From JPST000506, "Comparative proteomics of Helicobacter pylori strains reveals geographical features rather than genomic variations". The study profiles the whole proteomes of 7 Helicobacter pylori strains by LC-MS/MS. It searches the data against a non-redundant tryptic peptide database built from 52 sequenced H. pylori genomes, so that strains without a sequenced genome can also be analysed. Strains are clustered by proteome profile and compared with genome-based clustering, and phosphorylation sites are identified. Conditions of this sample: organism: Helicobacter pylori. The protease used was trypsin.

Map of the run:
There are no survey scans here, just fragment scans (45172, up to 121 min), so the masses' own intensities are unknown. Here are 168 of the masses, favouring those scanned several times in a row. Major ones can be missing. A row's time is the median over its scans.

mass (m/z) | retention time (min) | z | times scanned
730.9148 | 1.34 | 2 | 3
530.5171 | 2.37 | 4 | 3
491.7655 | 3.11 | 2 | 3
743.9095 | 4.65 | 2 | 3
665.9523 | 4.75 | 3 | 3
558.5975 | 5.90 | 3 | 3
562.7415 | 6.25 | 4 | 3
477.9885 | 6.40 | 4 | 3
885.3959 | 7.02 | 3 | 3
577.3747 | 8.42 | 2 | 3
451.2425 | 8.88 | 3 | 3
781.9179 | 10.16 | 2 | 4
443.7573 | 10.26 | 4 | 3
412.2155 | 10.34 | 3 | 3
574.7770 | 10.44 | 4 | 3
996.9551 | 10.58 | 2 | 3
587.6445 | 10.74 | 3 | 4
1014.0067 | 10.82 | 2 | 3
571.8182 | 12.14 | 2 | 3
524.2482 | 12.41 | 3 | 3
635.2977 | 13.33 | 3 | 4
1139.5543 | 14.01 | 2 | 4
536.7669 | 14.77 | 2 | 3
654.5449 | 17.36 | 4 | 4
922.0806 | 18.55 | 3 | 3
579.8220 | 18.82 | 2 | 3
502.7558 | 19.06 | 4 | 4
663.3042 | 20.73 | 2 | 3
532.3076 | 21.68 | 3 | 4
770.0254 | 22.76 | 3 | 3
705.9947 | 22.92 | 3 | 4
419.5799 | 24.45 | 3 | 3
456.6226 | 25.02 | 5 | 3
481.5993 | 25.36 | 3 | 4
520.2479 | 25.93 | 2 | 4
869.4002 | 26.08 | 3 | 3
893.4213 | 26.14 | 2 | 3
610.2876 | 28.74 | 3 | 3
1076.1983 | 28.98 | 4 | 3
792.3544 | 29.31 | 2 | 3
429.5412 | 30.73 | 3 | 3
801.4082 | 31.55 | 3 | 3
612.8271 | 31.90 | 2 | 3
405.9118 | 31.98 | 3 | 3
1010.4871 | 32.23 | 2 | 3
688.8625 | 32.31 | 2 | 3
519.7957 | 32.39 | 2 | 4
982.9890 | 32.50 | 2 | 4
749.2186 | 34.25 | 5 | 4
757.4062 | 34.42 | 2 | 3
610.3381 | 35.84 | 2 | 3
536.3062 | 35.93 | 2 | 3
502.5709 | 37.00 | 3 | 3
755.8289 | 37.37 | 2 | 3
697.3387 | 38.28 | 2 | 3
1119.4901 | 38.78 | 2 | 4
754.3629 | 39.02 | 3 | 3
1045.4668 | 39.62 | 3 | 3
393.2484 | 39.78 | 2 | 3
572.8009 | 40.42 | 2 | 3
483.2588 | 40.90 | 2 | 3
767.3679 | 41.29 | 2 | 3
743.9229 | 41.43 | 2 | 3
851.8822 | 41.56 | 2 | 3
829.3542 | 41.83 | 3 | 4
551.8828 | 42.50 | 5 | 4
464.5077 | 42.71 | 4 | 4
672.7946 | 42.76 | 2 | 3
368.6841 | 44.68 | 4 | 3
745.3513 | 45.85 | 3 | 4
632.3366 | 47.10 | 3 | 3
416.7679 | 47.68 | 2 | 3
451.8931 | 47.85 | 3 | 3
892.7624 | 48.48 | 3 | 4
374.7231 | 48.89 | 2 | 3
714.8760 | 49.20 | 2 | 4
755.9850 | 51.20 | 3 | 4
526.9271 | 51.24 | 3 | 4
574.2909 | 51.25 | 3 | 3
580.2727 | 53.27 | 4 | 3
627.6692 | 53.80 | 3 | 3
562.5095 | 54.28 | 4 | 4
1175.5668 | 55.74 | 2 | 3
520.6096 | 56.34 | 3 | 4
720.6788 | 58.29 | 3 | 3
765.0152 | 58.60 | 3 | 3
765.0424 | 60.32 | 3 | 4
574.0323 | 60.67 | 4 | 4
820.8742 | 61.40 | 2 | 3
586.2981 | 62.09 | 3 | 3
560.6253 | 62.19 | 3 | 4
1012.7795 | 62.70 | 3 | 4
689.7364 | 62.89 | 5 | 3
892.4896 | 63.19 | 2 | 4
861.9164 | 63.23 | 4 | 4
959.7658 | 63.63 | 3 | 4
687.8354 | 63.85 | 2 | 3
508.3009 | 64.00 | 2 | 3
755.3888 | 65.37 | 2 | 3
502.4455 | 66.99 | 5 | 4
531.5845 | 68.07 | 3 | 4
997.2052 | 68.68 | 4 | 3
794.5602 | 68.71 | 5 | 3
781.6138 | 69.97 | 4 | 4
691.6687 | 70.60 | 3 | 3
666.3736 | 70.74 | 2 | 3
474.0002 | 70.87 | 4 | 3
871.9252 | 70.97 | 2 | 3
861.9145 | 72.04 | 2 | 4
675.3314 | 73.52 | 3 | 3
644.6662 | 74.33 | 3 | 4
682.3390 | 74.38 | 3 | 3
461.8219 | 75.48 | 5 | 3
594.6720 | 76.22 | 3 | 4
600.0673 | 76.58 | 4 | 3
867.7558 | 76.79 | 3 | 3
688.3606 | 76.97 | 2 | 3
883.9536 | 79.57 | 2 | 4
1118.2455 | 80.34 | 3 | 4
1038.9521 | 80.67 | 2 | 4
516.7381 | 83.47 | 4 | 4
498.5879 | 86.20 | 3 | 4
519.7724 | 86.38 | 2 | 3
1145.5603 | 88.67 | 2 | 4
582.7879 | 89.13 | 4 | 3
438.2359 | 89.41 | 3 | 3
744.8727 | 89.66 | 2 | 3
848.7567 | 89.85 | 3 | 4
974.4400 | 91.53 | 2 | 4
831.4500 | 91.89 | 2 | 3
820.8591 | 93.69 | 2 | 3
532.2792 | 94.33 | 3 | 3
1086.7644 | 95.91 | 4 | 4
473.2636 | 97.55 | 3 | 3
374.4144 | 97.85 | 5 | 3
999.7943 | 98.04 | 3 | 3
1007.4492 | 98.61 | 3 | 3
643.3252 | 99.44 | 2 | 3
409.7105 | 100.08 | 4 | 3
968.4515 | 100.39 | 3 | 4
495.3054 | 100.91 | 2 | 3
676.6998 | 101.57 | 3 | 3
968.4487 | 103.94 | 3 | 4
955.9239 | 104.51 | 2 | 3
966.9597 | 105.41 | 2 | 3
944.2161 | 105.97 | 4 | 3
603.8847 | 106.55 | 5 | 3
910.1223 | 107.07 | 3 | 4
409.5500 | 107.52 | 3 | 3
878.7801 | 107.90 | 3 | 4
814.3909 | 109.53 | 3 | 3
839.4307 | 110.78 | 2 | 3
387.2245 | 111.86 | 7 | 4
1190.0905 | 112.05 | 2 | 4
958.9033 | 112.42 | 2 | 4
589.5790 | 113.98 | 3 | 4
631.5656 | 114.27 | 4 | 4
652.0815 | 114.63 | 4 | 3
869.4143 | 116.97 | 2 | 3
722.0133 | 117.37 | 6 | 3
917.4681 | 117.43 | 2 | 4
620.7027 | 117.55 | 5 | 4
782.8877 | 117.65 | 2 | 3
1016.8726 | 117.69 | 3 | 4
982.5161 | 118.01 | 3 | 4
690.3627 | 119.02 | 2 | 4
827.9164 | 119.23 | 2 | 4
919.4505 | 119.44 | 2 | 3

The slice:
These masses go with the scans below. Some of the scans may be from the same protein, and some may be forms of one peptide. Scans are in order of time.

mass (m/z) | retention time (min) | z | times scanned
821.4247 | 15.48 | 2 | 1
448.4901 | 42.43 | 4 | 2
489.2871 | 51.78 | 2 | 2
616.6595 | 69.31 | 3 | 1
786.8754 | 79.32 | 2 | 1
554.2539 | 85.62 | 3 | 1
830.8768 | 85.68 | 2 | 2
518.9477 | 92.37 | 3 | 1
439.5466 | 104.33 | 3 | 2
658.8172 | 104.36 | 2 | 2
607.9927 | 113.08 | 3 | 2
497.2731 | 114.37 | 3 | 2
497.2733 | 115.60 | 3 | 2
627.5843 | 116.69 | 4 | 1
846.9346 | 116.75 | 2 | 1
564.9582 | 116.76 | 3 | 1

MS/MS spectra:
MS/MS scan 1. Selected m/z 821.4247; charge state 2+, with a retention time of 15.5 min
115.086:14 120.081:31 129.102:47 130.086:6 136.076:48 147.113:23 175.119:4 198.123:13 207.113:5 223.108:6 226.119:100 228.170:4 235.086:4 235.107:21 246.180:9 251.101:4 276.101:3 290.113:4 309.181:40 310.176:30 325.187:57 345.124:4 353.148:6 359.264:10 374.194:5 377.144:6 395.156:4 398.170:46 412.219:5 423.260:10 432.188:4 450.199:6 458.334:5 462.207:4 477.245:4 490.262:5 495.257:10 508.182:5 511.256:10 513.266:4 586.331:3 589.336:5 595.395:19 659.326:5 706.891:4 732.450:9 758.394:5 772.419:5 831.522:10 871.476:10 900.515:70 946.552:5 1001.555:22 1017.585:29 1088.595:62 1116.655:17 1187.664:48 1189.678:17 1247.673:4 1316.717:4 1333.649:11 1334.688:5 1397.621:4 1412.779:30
Best candidate: YSGSMVADVHHVLVK, 99%
Peak annotations:
147.113	y(1)
246.180	y(2)
359.264	y(3)
458.334	y(4)
595.395	y(5)
732.450	y(6)
831.522	y(7)
946.552	y(8)
1017.585	y(9)
1116.655	y(10)
251.101	b(2)
395.156	b(4)
129.102	y(1)-H2O
130.086	y(1)-NH3
228.170	y(2)-H2O
1316.717	y(12)-H2O
290.113	b(3)-H2O
377.144	b(4)-H2O
508.182	b(5)-H2O
223.108	a(2)
276.101	internal-GSM
374.194	internal-VHH
136.076	immonium Y

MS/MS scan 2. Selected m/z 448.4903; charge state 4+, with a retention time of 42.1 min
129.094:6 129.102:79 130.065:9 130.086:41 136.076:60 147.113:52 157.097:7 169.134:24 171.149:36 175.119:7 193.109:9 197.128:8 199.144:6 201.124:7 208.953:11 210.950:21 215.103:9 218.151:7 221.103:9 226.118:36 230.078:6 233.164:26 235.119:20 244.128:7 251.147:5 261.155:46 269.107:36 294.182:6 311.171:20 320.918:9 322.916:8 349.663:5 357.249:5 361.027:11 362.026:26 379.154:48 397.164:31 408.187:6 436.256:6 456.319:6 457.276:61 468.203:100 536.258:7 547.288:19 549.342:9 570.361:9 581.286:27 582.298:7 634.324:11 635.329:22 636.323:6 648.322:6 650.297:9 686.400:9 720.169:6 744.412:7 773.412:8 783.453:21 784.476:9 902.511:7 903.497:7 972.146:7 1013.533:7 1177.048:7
Best candidate: HMQALVVDNPHLAFAK, 99%
Peak annotations:
147.113	y(1)
218.151	y(2)
436.256	y(4)
549.342	y(5)
686.400	y(6)
783.453	y(7)
269.107	b(2)
397.164	b(3)
468.203	b(4)
581.286	b(5)
129.102	y(1)-H2O
130.086	y(1)-NH3
201.124	y(2)-NH3
547.288	y(10)-H2O++
379.154	b(3)-H2O

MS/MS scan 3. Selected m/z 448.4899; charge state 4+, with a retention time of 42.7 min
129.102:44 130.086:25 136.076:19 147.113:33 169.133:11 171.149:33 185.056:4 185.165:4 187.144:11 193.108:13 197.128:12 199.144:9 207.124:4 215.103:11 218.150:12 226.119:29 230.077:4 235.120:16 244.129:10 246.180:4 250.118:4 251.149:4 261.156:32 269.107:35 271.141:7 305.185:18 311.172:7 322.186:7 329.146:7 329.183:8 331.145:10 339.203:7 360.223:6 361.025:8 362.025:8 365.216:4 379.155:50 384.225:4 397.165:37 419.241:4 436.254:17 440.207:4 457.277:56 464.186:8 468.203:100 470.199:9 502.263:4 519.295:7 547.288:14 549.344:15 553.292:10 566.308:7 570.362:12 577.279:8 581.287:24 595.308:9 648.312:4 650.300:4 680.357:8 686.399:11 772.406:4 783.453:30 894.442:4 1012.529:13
The same precursor as scan 2. Shared peaks include that scan's b(4), b(5), y(1), y(2), y(4), y(5), y(6) and y(7).
Best candidate: HMQALVVDNPHLAFAK, 99%
Peak annotations:
147.113	y(1)
218.150	y(2)
365.216	y(3)
436.254	y(4)
549.344	y(5)
686.399	y(6)
783.453	y(7)
1012.529	y(9)
269.107	b(2)
397.165	b(3)
468.203	b(4)
581.287	b(5)
680.357	b(6)
894.442	b(8)
129.102	y(1)-H2O
130.086	y(1)-NH3
547.288	y(10)-H2O++
379.155	b(3)-H2O
440.207	a(4)
553.292	a(5)
171.149	internal-VV-CO
199.144	internal-VV
207.124	internal-PH-CO
215.103	internal-VD
230.077	internal-DN
235.120	internal-PH
251.149	internal-HL
322.186	internal-HLA
329.146	internal-VDN
331.145	internal-MQA
419.241	internal-PHLA
464.186	internal-DNPH
566.308	internal-PHLAF

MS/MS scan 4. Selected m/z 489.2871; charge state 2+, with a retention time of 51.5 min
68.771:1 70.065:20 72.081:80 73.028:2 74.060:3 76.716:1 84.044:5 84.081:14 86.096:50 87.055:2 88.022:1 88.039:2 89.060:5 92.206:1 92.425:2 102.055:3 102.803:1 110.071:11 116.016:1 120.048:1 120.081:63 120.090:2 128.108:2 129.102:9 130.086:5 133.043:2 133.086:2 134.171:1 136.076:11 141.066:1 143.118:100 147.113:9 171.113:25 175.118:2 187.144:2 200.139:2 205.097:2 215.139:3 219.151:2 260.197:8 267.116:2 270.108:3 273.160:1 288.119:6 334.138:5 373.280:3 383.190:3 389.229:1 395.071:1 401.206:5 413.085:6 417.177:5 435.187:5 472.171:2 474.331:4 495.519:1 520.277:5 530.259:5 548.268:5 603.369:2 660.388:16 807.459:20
Best candidate: AVFGETLIK, 99%
Peak annotations:
147.113	y(1)
260.197	y(2)
373.280	y(3)
474.331	y(4)
603.369	y(5)
660.388	y(6)
807.459	y(7)
171.113	b(2)
129.102	y(1)-H2O
130.086	y(1)-NH3
143.118	a(2)
187.144	internal-TL-CO
205.097	internal-FG
215.139	internal-TL
270.108	internal-GET-H2O
288.119	internal-GET
334.138	internal-FGE
435.187	internal-FGET
72.081	immonium V
74.060	immonium T
84.044	immonium E-H2O
84.081	immonium K-NH3
86.096	immonium L/I
102.055	immonium E
120.081	immonium F

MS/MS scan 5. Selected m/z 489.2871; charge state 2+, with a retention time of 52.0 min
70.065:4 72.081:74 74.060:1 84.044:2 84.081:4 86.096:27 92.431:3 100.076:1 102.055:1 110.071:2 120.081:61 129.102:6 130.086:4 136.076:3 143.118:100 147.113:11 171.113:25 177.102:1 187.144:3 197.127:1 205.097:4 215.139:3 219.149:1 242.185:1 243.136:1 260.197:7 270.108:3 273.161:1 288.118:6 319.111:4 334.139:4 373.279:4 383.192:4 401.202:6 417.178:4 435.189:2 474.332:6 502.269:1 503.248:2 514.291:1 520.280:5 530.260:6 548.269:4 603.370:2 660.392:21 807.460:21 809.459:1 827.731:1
The same precursor as scan 4. Shared peaks include that scan's b(2), y(1), y(2), y(3), y(4), y(5), y(6) and y(7).
Best candidate: AVFGETLIK, 99%
Peak annotations:
147.113	y(1)
260.197	y(2)
373.279	y(3)
474.332	y(4)
603.370	y(5)
660.392	y(6)
807.460	y(7)
171.113	b(2)
129.102	y(1)-H2O
130.086	y(1)-NH3
242.185	y(2)-H2O
143.118	a(2)
177.102	internal-FG-CO
187.144	internal-TL-CO
197.127	internal-TL-H2O
205.097	internal-FG
215.139	internal-TL
270.108	internal-GET-H2O
288.118	internal-GET
334.139	internal-FGE
401.202	internal-GETL
435.189	internal-FGET
72.081	immonium V
74.060	immonium T
84.044	immonium E-H2O
84.081	immonium K-NH3
86.096	immonium L/I
102.055	immonium E
120.081	immonium F

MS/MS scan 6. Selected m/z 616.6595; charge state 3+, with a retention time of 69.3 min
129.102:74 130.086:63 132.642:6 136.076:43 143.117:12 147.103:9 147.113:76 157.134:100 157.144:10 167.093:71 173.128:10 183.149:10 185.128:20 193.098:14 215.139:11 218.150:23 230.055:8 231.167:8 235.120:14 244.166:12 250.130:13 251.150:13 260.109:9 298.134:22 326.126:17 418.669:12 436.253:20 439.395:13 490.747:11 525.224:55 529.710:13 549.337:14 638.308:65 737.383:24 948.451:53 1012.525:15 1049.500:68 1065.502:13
Best candidate: [Carbamidomethyl]-HMQALVVDNPHLAFAK, 45%; alternatively H[Carbamidomethyl]MQALVVDNPHLAFAK, 25%; alternatively HM[Carbamidomethyl]QALVVDNPHLAFAK, 5%
The doubt is over which residue is modified.
Peak annotations for the leading candidate:
147.113	y(1)
218.150	y(2)
436.253	y(4)
549.337	y(5)
1012.525	y(9)
326.126	b(2)
525.224	b(4)
638.308	b(5)
737.383	b(6)
1065.502	b(9)
129.102	y(1)-H2O
130.086	y(1)-NH3
167.093	a(1)
298.134	a(2)
157.134	internal-AL-CO
185.128	internal-AL
235.120	internal-PH
251.150	internal-HL

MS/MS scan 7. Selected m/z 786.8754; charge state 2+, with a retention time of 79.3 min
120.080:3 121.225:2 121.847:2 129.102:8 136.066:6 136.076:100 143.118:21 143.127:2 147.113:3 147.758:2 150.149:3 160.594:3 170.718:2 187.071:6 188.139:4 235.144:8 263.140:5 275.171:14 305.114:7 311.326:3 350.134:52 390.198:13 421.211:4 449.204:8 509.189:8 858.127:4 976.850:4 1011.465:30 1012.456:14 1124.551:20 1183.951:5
Best candidate: DAYVLSYEEIDQK, 99%
Peak annotations:
147.113	y(1)
275.171	y(2)
390.198	y(3)
1011.465	y(8)
1124.551	y(9)
187.071	b(2)
350.134	b(3)
449.204	b(4)
129.102	y(1)-H2O
421.211	a(4)
235.144	internal-YV-CO
263.140	internal-YV
509.189	internal-SYEE
136.076	immonium Y

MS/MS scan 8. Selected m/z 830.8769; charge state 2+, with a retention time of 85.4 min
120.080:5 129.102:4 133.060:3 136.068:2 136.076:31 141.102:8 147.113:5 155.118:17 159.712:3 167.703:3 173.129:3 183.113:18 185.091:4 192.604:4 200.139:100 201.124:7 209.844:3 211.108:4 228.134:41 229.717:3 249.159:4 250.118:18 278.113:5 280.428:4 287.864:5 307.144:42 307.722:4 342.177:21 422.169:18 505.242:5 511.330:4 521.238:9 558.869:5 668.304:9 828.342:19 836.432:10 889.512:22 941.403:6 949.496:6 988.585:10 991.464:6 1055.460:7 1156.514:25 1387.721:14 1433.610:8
Best candidate: NINYTNIC[Carbamidomethyl]FVDC[Carbamidomethyl]K, 99%
Peak annotations:
147.113	y(1)
307.144	y(2)
422.169	y(3)
521.238	y(4)
668.304	y(5)
828.342	y(6)
1055.460	y(8)
1156.514	y(9)
1433.610	y(11)
228.134	b(2)
342.177	b(3)
505.242	b(4)
129.102	y(1)-H2O
211.108	b(2)-NH3
200.139	a(2)
250.118	internal-NY-CO
278.113	internal-NY
120.080	immonium F
136.076	immonium Y

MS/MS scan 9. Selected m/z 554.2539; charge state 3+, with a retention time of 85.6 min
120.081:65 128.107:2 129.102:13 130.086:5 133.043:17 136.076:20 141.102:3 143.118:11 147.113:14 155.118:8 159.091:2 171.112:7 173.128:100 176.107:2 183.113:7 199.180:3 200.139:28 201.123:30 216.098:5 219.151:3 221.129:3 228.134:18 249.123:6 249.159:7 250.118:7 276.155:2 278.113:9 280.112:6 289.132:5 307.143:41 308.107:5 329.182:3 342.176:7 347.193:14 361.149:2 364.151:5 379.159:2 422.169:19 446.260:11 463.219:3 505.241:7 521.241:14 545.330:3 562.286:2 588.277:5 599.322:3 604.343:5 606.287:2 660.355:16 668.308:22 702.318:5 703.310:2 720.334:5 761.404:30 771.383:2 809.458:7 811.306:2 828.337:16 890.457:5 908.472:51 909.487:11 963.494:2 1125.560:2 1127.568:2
The same neutral mass as scan 8, at another charge and at about the same time. The peaks in common include that scan's b(3), b(4), y(1), y(2), y(3), y(4), y(5) and y(6).
Best candidate: NINYTNIC[Carbamidomethyl]FVDC[Carbamidomethyl]K, 99%
Peak annotations:
147.113	y(1)
307.143	y(2)
422.169	y(3)
521.241	y(4)
668.308	y(5)
828.337	y(6)
228.134	b(2)
342.176	b(3)
505.241	b(4)
606.287	b(5)
720.334	b(6)
129.102	y(1)-H2O
130.086	y(1)-NH3
289.132	y(2)-H2O
811.306	y(6)-NH3
588.277	b(5)-H2O
702.318	b(6)-H2O
703.310	b(6)-NH3
200.139	a(2)
216.098	internal-TN
250.118	internal-NY-CO
278.113	internal-NY
280.112	internal-C[Carbamidomethyl]F-CO
308.107	internal-C[Carbamidomethyl]F
329.182	internal-TNI
361.149	internal-NYT-H2O
379.159	internal-NYT
120.081	immonium F
133.043	immonium C(cam)
136.076	immonium Y
Likely co-fragmented peptide: SLFTDVVAEK/2 at m/z 554.80, with b(2) 201.123, y(2) 276.155, y(3) 347.193, y(4) 446.260, y(5) 545.330, y(6) 660.355, y(7) 761.404, y(8) 908.472

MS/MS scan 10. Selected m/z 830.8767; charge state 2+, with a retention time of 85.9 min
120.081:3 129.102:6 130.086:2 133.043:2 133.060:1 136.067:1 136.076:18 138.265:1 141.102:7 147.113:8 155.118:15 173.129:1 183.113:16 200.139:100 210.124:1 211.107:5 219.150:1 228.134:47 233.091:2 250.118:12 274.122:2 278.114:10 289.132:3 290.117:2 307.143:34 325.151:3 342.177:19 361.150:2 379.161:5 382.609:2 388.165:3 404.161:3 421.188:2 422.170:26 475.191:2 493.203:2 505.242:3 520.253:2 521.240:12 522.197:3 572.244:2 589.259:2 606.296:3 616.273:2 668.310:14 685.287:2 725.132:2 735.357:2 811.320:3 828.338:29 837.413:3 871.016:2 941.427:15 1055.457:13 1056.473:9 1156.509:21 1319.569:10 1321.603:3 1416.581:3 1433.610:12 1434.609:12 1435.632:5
Same precursor as scan 8. Shared peaks include that scan's y(2), y(3), y(4), y(5), y(6), y(8), y(9) and y(11).
Best candidate: NINYTNIC[Carbamidomethyl]FVDC[Carbamidomethyl]K, 99%
Peak annotations:
147.113	y(1)
307.143	y(2)
422.170	y(3)
521.240	y(4)
668.310	y(5)
828.338	y(6)
941.427	y(7)
1055.457	y(8)
1156.509	y(9)
1319.569	y(10)
1433.610	y(11)
228.134	b(2)
342.177	b(3)
505.242	b(4)
606.296	b(5)
129.102	y(1)-H2O
130.086	y(1)-NH3
289.132	y(2)-H2O
290.117	y(2)-NH3
404.161	y(3)-H2O
811.320	y(6)-NH3
1416.581	y(11)-NH3
210.124	b(2)-H2O
211.107	b(2)-NH3
325.151	b(3)-NH3
589.259	b(5)-NH3
200.139	a(2)
250.118	internal-NY-CO
274.122	internal-IC[Carbamidomethyl]
278.114	internal-NY
361.150	internal-NYT-H2O
379.161	internal-NYT
388.165	internal-NIC[Carbamidomethyl]
421.188	internal-IC[Carbamidomethyl]F
493.203	internal-NYTN
120.081	immonium F
133.043	immonium C(cam)
136.076	immonium Y
1434.609	y(11) iso1

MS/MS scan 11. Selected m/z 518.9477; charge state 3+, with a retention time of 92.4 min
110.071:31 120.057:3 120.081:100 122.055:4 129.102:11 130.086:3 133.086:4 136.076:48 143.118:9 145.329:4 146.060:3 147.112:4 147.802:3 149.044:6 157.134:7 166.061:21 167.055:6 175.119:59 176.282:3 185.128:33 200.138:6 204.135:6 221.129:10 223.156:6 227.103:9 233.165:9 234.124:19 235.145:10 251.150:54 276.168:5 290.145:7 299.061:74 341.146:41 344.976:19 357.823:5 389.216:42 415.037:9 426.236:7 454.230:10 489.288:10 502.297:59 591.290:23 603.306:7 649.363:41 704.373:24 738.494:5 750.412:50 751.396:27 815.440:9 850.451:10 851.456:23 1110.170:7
Best candidate: LHPENLTTFIVDR, 99%
Peak annotations:
175.119	y(1)
290.145	y(2)
389.216	y(3)
502.297	y(4)
649.363	y(5)
750.412	y(6)
851.456	y(7)
426.236	y(7)++
251.150	b(2)
591.290	b(5)
704.373	b(6)
223.156	a(2)
227.103	internal-PE
341.146	internal-PEN
454.230	internal-PENL
110.071	immonium H
120.081	immonium F

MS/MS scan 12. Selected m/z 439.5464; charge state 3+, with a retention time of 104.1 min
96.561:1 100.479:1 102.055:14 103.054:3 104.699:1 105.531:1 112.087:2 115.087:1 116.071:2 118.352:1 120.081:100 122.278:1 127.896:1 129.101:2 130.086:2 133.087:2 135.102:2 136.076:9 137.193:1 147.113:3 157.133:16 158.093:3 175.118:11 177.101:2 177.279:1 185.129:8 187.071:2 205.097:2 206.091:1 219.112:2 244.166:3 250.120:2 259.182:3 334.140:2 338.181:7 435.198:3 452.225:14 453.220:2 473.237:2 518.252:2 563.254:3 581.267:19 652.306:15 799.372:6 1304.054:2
Best candidate: ALEGFFAENYR, 99%
Peak annotations:
175.118	y(1)
338.181	y(2)
452.225	y(3)
581.267	y(4)
652.306	y(5)
799.372	y(6)
185.129	b(2)
158.093	y(1)-NH3
435.198	y(3)-NH3
563.254	y(4)-H2O
157.133	a(2)
177.101	internal-GF-CO
187.071	internal-EG
205.097	internal-GF
219.112	internal-FA
334.140	internal-EGF
102.055	immonium E
112.087	immonium R-NH3
120.081	immonium F
136.076	immonium Y

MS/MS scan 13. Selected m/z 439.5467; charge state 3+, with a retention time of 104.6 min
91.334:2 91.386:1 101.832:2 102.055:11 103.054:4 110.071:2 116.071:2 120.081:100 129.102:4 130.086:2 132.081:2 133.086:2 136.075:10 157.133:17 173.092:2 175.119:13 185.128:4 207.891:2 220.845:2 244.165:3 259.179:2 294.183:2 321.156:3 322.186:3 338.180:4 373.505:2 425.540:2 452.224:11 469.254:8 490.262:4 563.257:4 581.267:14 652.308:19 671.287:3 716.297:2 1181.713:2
The same precursor as scan 12. Recurring here: scan 12's b(2), y(1), y(2), y(3), y(4) and y(5).
Best candidate: ALEGFFAENYR, 99%
Peak annotations:
175.119	y(1)
338.180	y(2)
452.224	y(3)
581.267	y(4)
652.308	y(5)
185.128	b(2)
321.156	y(2)-NH3
563.257	y(4)-H2O
157.133	a(2)
102.055	immonium E
120.081	immonium F
136.075	immonium Y

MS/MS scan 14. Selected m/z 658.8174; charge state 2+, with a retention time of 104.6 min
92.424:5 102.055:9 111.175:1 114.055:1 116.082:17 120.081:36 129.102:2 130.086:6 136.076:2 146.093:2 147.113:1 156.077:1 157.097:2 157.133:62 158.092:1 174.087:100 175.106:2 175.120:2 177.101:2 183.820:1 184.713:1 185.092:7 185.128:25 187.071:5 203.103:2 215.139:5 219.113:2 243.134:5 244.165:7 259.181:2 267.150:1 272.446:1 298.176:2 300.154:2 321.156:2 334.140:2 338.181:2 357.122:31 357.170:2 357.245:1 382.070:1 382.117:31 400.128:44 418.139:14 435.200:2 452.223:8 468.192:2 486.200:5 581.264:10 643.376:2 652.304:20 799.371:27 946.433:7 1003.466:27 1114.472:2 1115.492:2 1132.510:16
The same neutral mass as scan 13, in a different charge state and at about the same time. Recurring here: scan 13's b(2), y(1), y(2), y(3), y(4) and y(5).
Best candidate: ALEGFFAENYR, 99%
Peak annotations:
175.120	y(1)
338.181	y(2)
452.223	y(3)
581.264	y(4)
652.304	y(5)
799.371	y(6)
946.433	y(7)
1003.466	y(8)
1132.510	y(9)
185.128	b(2)
158.092	y(1)-NH3
321.156	y(2)-NH3
435.200	y(3)-NH3
1115.492	y(9)-NH3
157.133	a(2)
187.071	internal-EG
215.139	internal-LE-CO
219.113	internal-FA
243.134	internal-LE
300.154	internal-LEG
334.140	internal-EGF
102.055	immonium E
120.081	immonium F
136.076	immonium Y

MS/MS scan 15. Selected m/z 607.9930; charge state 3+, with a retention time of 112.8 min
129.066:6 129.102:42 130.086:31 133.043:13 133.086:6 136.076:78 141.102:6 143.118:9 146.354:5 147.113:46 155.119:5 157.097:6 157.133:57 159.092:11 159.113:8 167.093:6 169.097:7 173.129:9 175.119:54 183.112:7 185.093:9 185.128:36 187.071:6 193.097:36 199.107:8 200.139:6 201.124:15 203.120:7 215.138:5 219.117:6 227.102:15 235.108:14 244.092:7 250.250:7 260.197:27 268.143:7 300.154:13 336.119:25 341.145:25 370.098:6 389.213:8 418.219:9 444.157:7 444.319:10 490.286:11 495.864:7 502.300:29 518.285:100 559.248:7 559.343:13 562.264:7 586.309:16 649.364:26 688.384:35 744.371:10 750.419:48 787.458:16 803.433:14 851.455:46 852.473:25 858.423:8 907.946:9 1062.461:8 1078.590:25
Relative to scan 11, this peptide measures about 267.14 Da heavier. The peaks in common include scan 11's y(1), y(3), y(4), y(5), y(6) and y(7). Shifted by that mass: that scan's b(2) to 518.285 (b(4) here), b(5) to 858.423 (b(7) here).
Best candidate: [Gln->pyro-Glu]-QRLHPENLTTFIVDR, 99%
Peak annotations:
175.119	y(1)
389.213	y(3)
502.300	y(4)
649.364	y(5)
750.419	y(6)
851.455	y(7)
1078.590	y(9)
268.143	b(2)
518.285	b(4)
744.371	b(6)
858.423	b(7)
490.286	a(4)
341.145	internal-PEN

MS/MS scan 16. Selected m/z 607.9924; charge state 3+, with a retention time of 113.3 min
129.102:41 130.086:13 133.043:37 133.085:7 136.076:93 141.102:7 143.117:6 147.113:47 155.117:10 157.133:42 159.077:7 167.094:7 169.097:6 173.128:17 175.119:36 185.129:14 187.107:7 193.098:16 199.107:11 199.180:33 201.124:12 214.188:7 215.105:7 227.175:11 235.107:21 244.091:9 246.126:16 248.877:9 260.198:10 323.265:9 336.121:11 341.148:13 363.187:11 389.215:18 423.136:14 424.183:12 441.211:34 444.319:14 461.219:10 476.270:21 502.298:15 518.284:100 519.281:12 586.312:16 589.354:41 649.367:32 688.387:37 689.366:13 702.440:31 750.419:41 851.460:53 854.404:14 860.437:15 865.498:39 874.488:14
Same precursor as scan 15. Shared peaks include that scan's b(4), y(1), y(3), y(4), y(5), y(6) and y(7).
Best candidate: [Gln->pyro-Glu]-QRLHPENLTTFIVDR, 99%
Peak annotations:
175.119	y(1)
389.215	y(3)
502.298	y(4)
649.367	y(5)
750.419	y(6)
851.460	y(7)
518.284	b(4)
341.148	internal-PEN

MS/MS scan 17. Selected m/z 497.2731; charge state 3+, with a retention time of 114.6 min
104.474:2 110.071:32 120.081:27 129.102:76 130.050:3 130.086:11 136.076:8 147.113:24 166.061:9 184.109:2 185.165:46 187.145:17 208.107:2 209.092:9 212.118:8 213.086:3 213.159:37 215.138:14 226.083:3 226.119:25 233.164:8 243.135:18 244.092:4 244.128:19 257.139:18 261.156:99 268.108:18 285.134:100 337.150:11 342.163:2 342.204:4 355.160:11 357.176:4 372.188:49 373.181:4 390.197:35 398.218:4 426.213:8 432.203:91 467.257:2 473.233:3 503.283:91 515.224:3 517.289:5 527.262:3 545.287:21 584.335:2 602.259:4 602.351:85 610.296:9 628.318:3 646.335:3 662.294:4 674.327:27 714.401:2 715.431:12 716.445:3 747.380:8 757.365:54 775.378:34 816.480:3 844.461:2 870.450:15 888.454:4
Best candidate: FHFIETIVLENK, 99%
Peak annotations:
147.113	y(1)
261.156	y(2)
390.197	y(3)
503.283	y(4)
602.351	y(5)
715.431	y(6)
816.480	y(7)
285.134	b(2)
432.203	b(3)
545.287	b(4)
674.327	b(5)
775.378	b(6)
888.454	b(7)
129.102	y(1)-H2O
130.086	y(1)-NH3
244.128	y(2)-NH3
372.188	y(3)-H2O
584.335	y(5)-H2O
757.365	b(6)-H2O
870.450	b(7)-H2O
257.139	a(2)
517.289	a(4)
646.335	a(5)
747.380	a(6)
185.165	internal-IV-CO
187.145	internal-TI-CO
213.159	internal-IV
215.138	internal-TI
226.083	internal-EN-H2O
243.135	internal-IE
244.092	internal-EN
342.204	internal-VLE
357.176	internal-LEN
398.218	internal-HFI
527.262	internal-HFIE
110.071	immonium H
120.081	immonium F

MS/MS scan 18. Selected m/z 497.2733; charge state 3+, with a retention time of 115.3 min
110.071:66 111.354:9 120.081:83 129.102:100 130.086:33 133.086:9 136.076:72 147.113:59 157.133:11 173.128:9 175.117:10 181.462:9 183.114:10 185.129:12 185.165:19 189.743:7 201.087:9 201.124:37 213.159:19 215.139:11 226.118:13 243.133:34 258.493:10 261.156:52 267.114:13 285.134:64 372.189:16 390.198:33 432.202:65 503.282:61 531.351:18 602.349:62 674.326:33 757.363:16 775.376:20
The same precursor as scan 17. The peaks in common include scan 17's b(3), b(5), b(6), y(1), y(2), y(3), y(4) and y(5).
Best candidate: FHFIETIVLENK, 99%
Peak annotations:
147.113	y(1)
261.156	y(2)
390.198	y(3)
503.282	y(4)
602.349	y(5)
285.134	b(2)
432.202	b(3)
674.326	b(5)
775.376	b(6)
129.102	y(1)-H2O
130.086	y(1)-NH3
372.189	y(3)-H2O
757.363	b(6)-H2O
185.165	internal-IV-CO
213.159	internal-IV
215.139	internal-TI
243.133	internal-IE
110.071	immonium H
120.081	immonium F

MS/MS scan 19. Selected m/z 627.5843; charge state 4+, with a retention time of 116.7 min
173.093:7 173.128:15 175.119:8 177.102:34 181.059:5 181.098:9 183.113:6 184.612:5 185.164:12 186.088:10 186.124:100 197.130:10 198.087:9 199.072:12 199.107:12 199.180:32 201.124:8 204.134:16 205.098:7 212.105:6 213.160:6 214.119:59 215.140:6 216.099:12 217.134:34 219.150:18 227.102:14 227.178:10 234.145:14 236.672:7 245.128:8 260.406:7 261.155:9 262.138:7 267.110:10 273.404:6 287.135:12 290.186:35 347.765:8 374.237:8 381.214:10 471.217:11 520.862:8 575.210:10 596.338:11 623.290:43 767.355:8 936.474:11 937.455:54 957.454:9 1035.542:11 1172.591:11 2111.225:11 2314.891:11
Best candidate: NVVFGGQVGIGGHLHVGEFTQIGGK, 90%
Peak annotations:
204.134	y(2)
261.155	y(3)
374.237	y(4)
936.474	y(9)
1035.542	y(10)
1172.591	y(11)
214.119	b(2)
186.124	a(2)

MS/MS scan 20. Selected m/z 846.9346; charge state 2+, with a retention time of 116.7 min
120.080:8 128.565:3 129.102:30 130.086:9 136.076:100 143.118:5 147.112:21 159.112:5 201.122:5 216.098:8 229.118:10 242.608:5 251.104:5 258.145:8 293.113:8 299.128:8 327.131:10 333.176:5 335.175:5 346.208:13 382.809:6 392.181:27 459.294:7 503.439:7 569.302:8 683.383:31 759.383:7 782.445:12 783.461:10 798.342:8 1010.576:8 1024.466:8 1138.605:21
Best candidate: IDYYENLVSHIAQK, 99%
Peak annotations:
147.112	y(1)
346.208	y(3)
459.294	y(4)
683.383	y(6)
782.445	y(7)
229.118	b(2)
392.181	b(3)
129.102	y(1)-H2O
130.086	y(1)-NH3
258.145	y(2)-NH3
201.122	a(2)
293.113	internal-YE
327.131	internal-YY
136.076	immonium Y

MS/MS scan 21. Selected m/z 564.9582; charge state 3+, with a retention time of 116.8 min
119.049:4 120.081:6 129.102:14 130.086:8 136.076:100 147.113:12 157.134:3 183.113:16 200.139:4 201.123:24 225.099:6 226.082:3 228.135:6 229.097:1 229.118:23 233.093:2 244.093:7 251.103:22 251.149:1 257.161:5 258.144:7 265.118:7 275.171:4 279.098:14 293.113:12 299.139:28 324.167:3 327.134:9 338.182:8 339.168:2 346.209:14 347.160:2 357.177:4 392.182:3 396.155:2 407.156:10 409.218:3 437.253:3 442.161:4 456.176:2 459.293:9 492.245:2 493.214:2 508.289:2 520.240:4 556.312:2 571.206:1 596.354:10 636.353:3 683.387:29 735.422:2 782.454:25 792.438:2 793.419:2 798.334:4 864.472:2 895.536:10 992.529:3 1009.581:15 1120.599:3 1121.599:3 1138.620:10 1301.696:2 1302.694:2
The same neutral mass as scan 20, in a different charge state and at about the same time. The peaks in common include scan 20's b(2), b(3), y(1), y(3), y(4), y(6) and y(7).
Best candidate: IDYYENLVSHIAQK, 99%
Peak annotations:
147.113	y(1)
275.171	y(2)
346.209	y(3)
459.293	y(4)
596.354	y(5)
683.387	y(6)
782.454	y(7)
895.536	y(8)
1009.581	y(9)
1138.620	y(10)
1301.696	y(11)
229.118	b(2)
392.182	b(3)
798.334	b(6)
129.102	y(1)-H2O
130.086	y(1)-NH3
257.161	y(2)-H2O
258.144	y(2)-NH3
1121.599	y(10)-NH3
201.123	a(2)
200.139	internal-NL-CO
225.099	internal-SH
226.082	internal-EN-H2O
228.135	internal-NL
244.093	internal-EN
251.103	internal-DY-CO
251.149	internal-HI
265.118	internal-YE-CO
279.098	internal-DY
293.113	internal-YE
299.139	internal-YY-CO
324.167	internal-VSH
327.134	internal-YY
338.182	internal-SHI
339.168	internal-ENL-H2O
357.177	internal-ENL
407.156	internal-YEN
409.218	internal-SHIA
437.253	internal-LVSH
442.161	internal-DYY
456.176	internal-YYE
520.240	internal-YENL
571.206	internal-DYYE
136.076	immonium Y
1302.694	y(11) iso1

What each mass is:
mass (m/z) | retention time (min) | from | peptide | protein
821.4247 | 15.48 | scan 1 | YSGSMVADVHHVLVK | fbp
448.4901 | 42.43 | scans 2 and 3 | HMQALVVDNPHLAFAK | a variant or close relative of lpxD
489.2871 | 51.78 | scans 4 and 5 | AVFGETLIK | lpxD
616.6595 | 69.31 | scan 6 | [Carbamidomethyl]-HMQALVVDNPHLAFAK (only a guess) | a variant or close relative of lpxD, if the peptide is right
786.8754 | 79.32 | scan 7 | DAYVLSYEEIDQK | mqnC
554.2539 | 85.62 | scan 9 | NINYTNIC[Carbamidomethyl]FVDC[Carbamidomethyl]K | mqnC
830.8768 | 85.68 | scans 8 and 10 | NINYTNIC[Carbamidomethyl]FVDC[Carbamidomethyl]K | mqnC
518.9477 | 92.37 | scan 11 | LHPENLTTFIVDR | mqnC
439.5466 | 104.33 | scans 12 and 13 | ALEGFFAENYR | fbp
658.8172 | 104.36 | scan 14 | ALEGFFAENYR | fbp
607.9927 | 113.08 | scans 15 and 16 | [Gln->pyro-Glu]-QRLHPENLTTFIVDR | mqnC
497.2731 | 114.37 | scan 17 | FHFIETIVLENK | fbp
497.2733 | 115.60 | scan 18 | FHFIETIVLENK | fbp
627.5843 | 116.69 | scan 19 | NVVFGGQVGIGGHLHVGEFTQIGGK | lpxD
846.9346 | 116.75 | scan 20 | IDYYENLVSHIAQK | mqnC
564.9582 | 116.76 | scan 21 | IDYYENLVSHIAQK | mqnC

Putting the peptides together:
- Scans 1, 12, 13, 14, 17 and 18: 3 peptides of Fructose-1,6-bisphosphatase class 1 (fbp, Q9ZJ74). These scans cover residues 157-168, 188-198 and 201-215 of its 290 residues.
- Scans 2, 3, 4, 5 and 19: 3 peptides of UDP-3-O-acylglucosamine N-acyltransferase (lpxD, A0ABD6QXD4) or of its close relatives. Scan 6 may belong here too.
- Scans 7, 8, 9, 10, 11, 15, 16, 20 and 21: 5 peptides of Cyclic dehypoxanthine futalosine synthase (mqnC, A0A7K1P227). These scans cover residues 59-86, 98-110 and 134-147 of its 383 residues.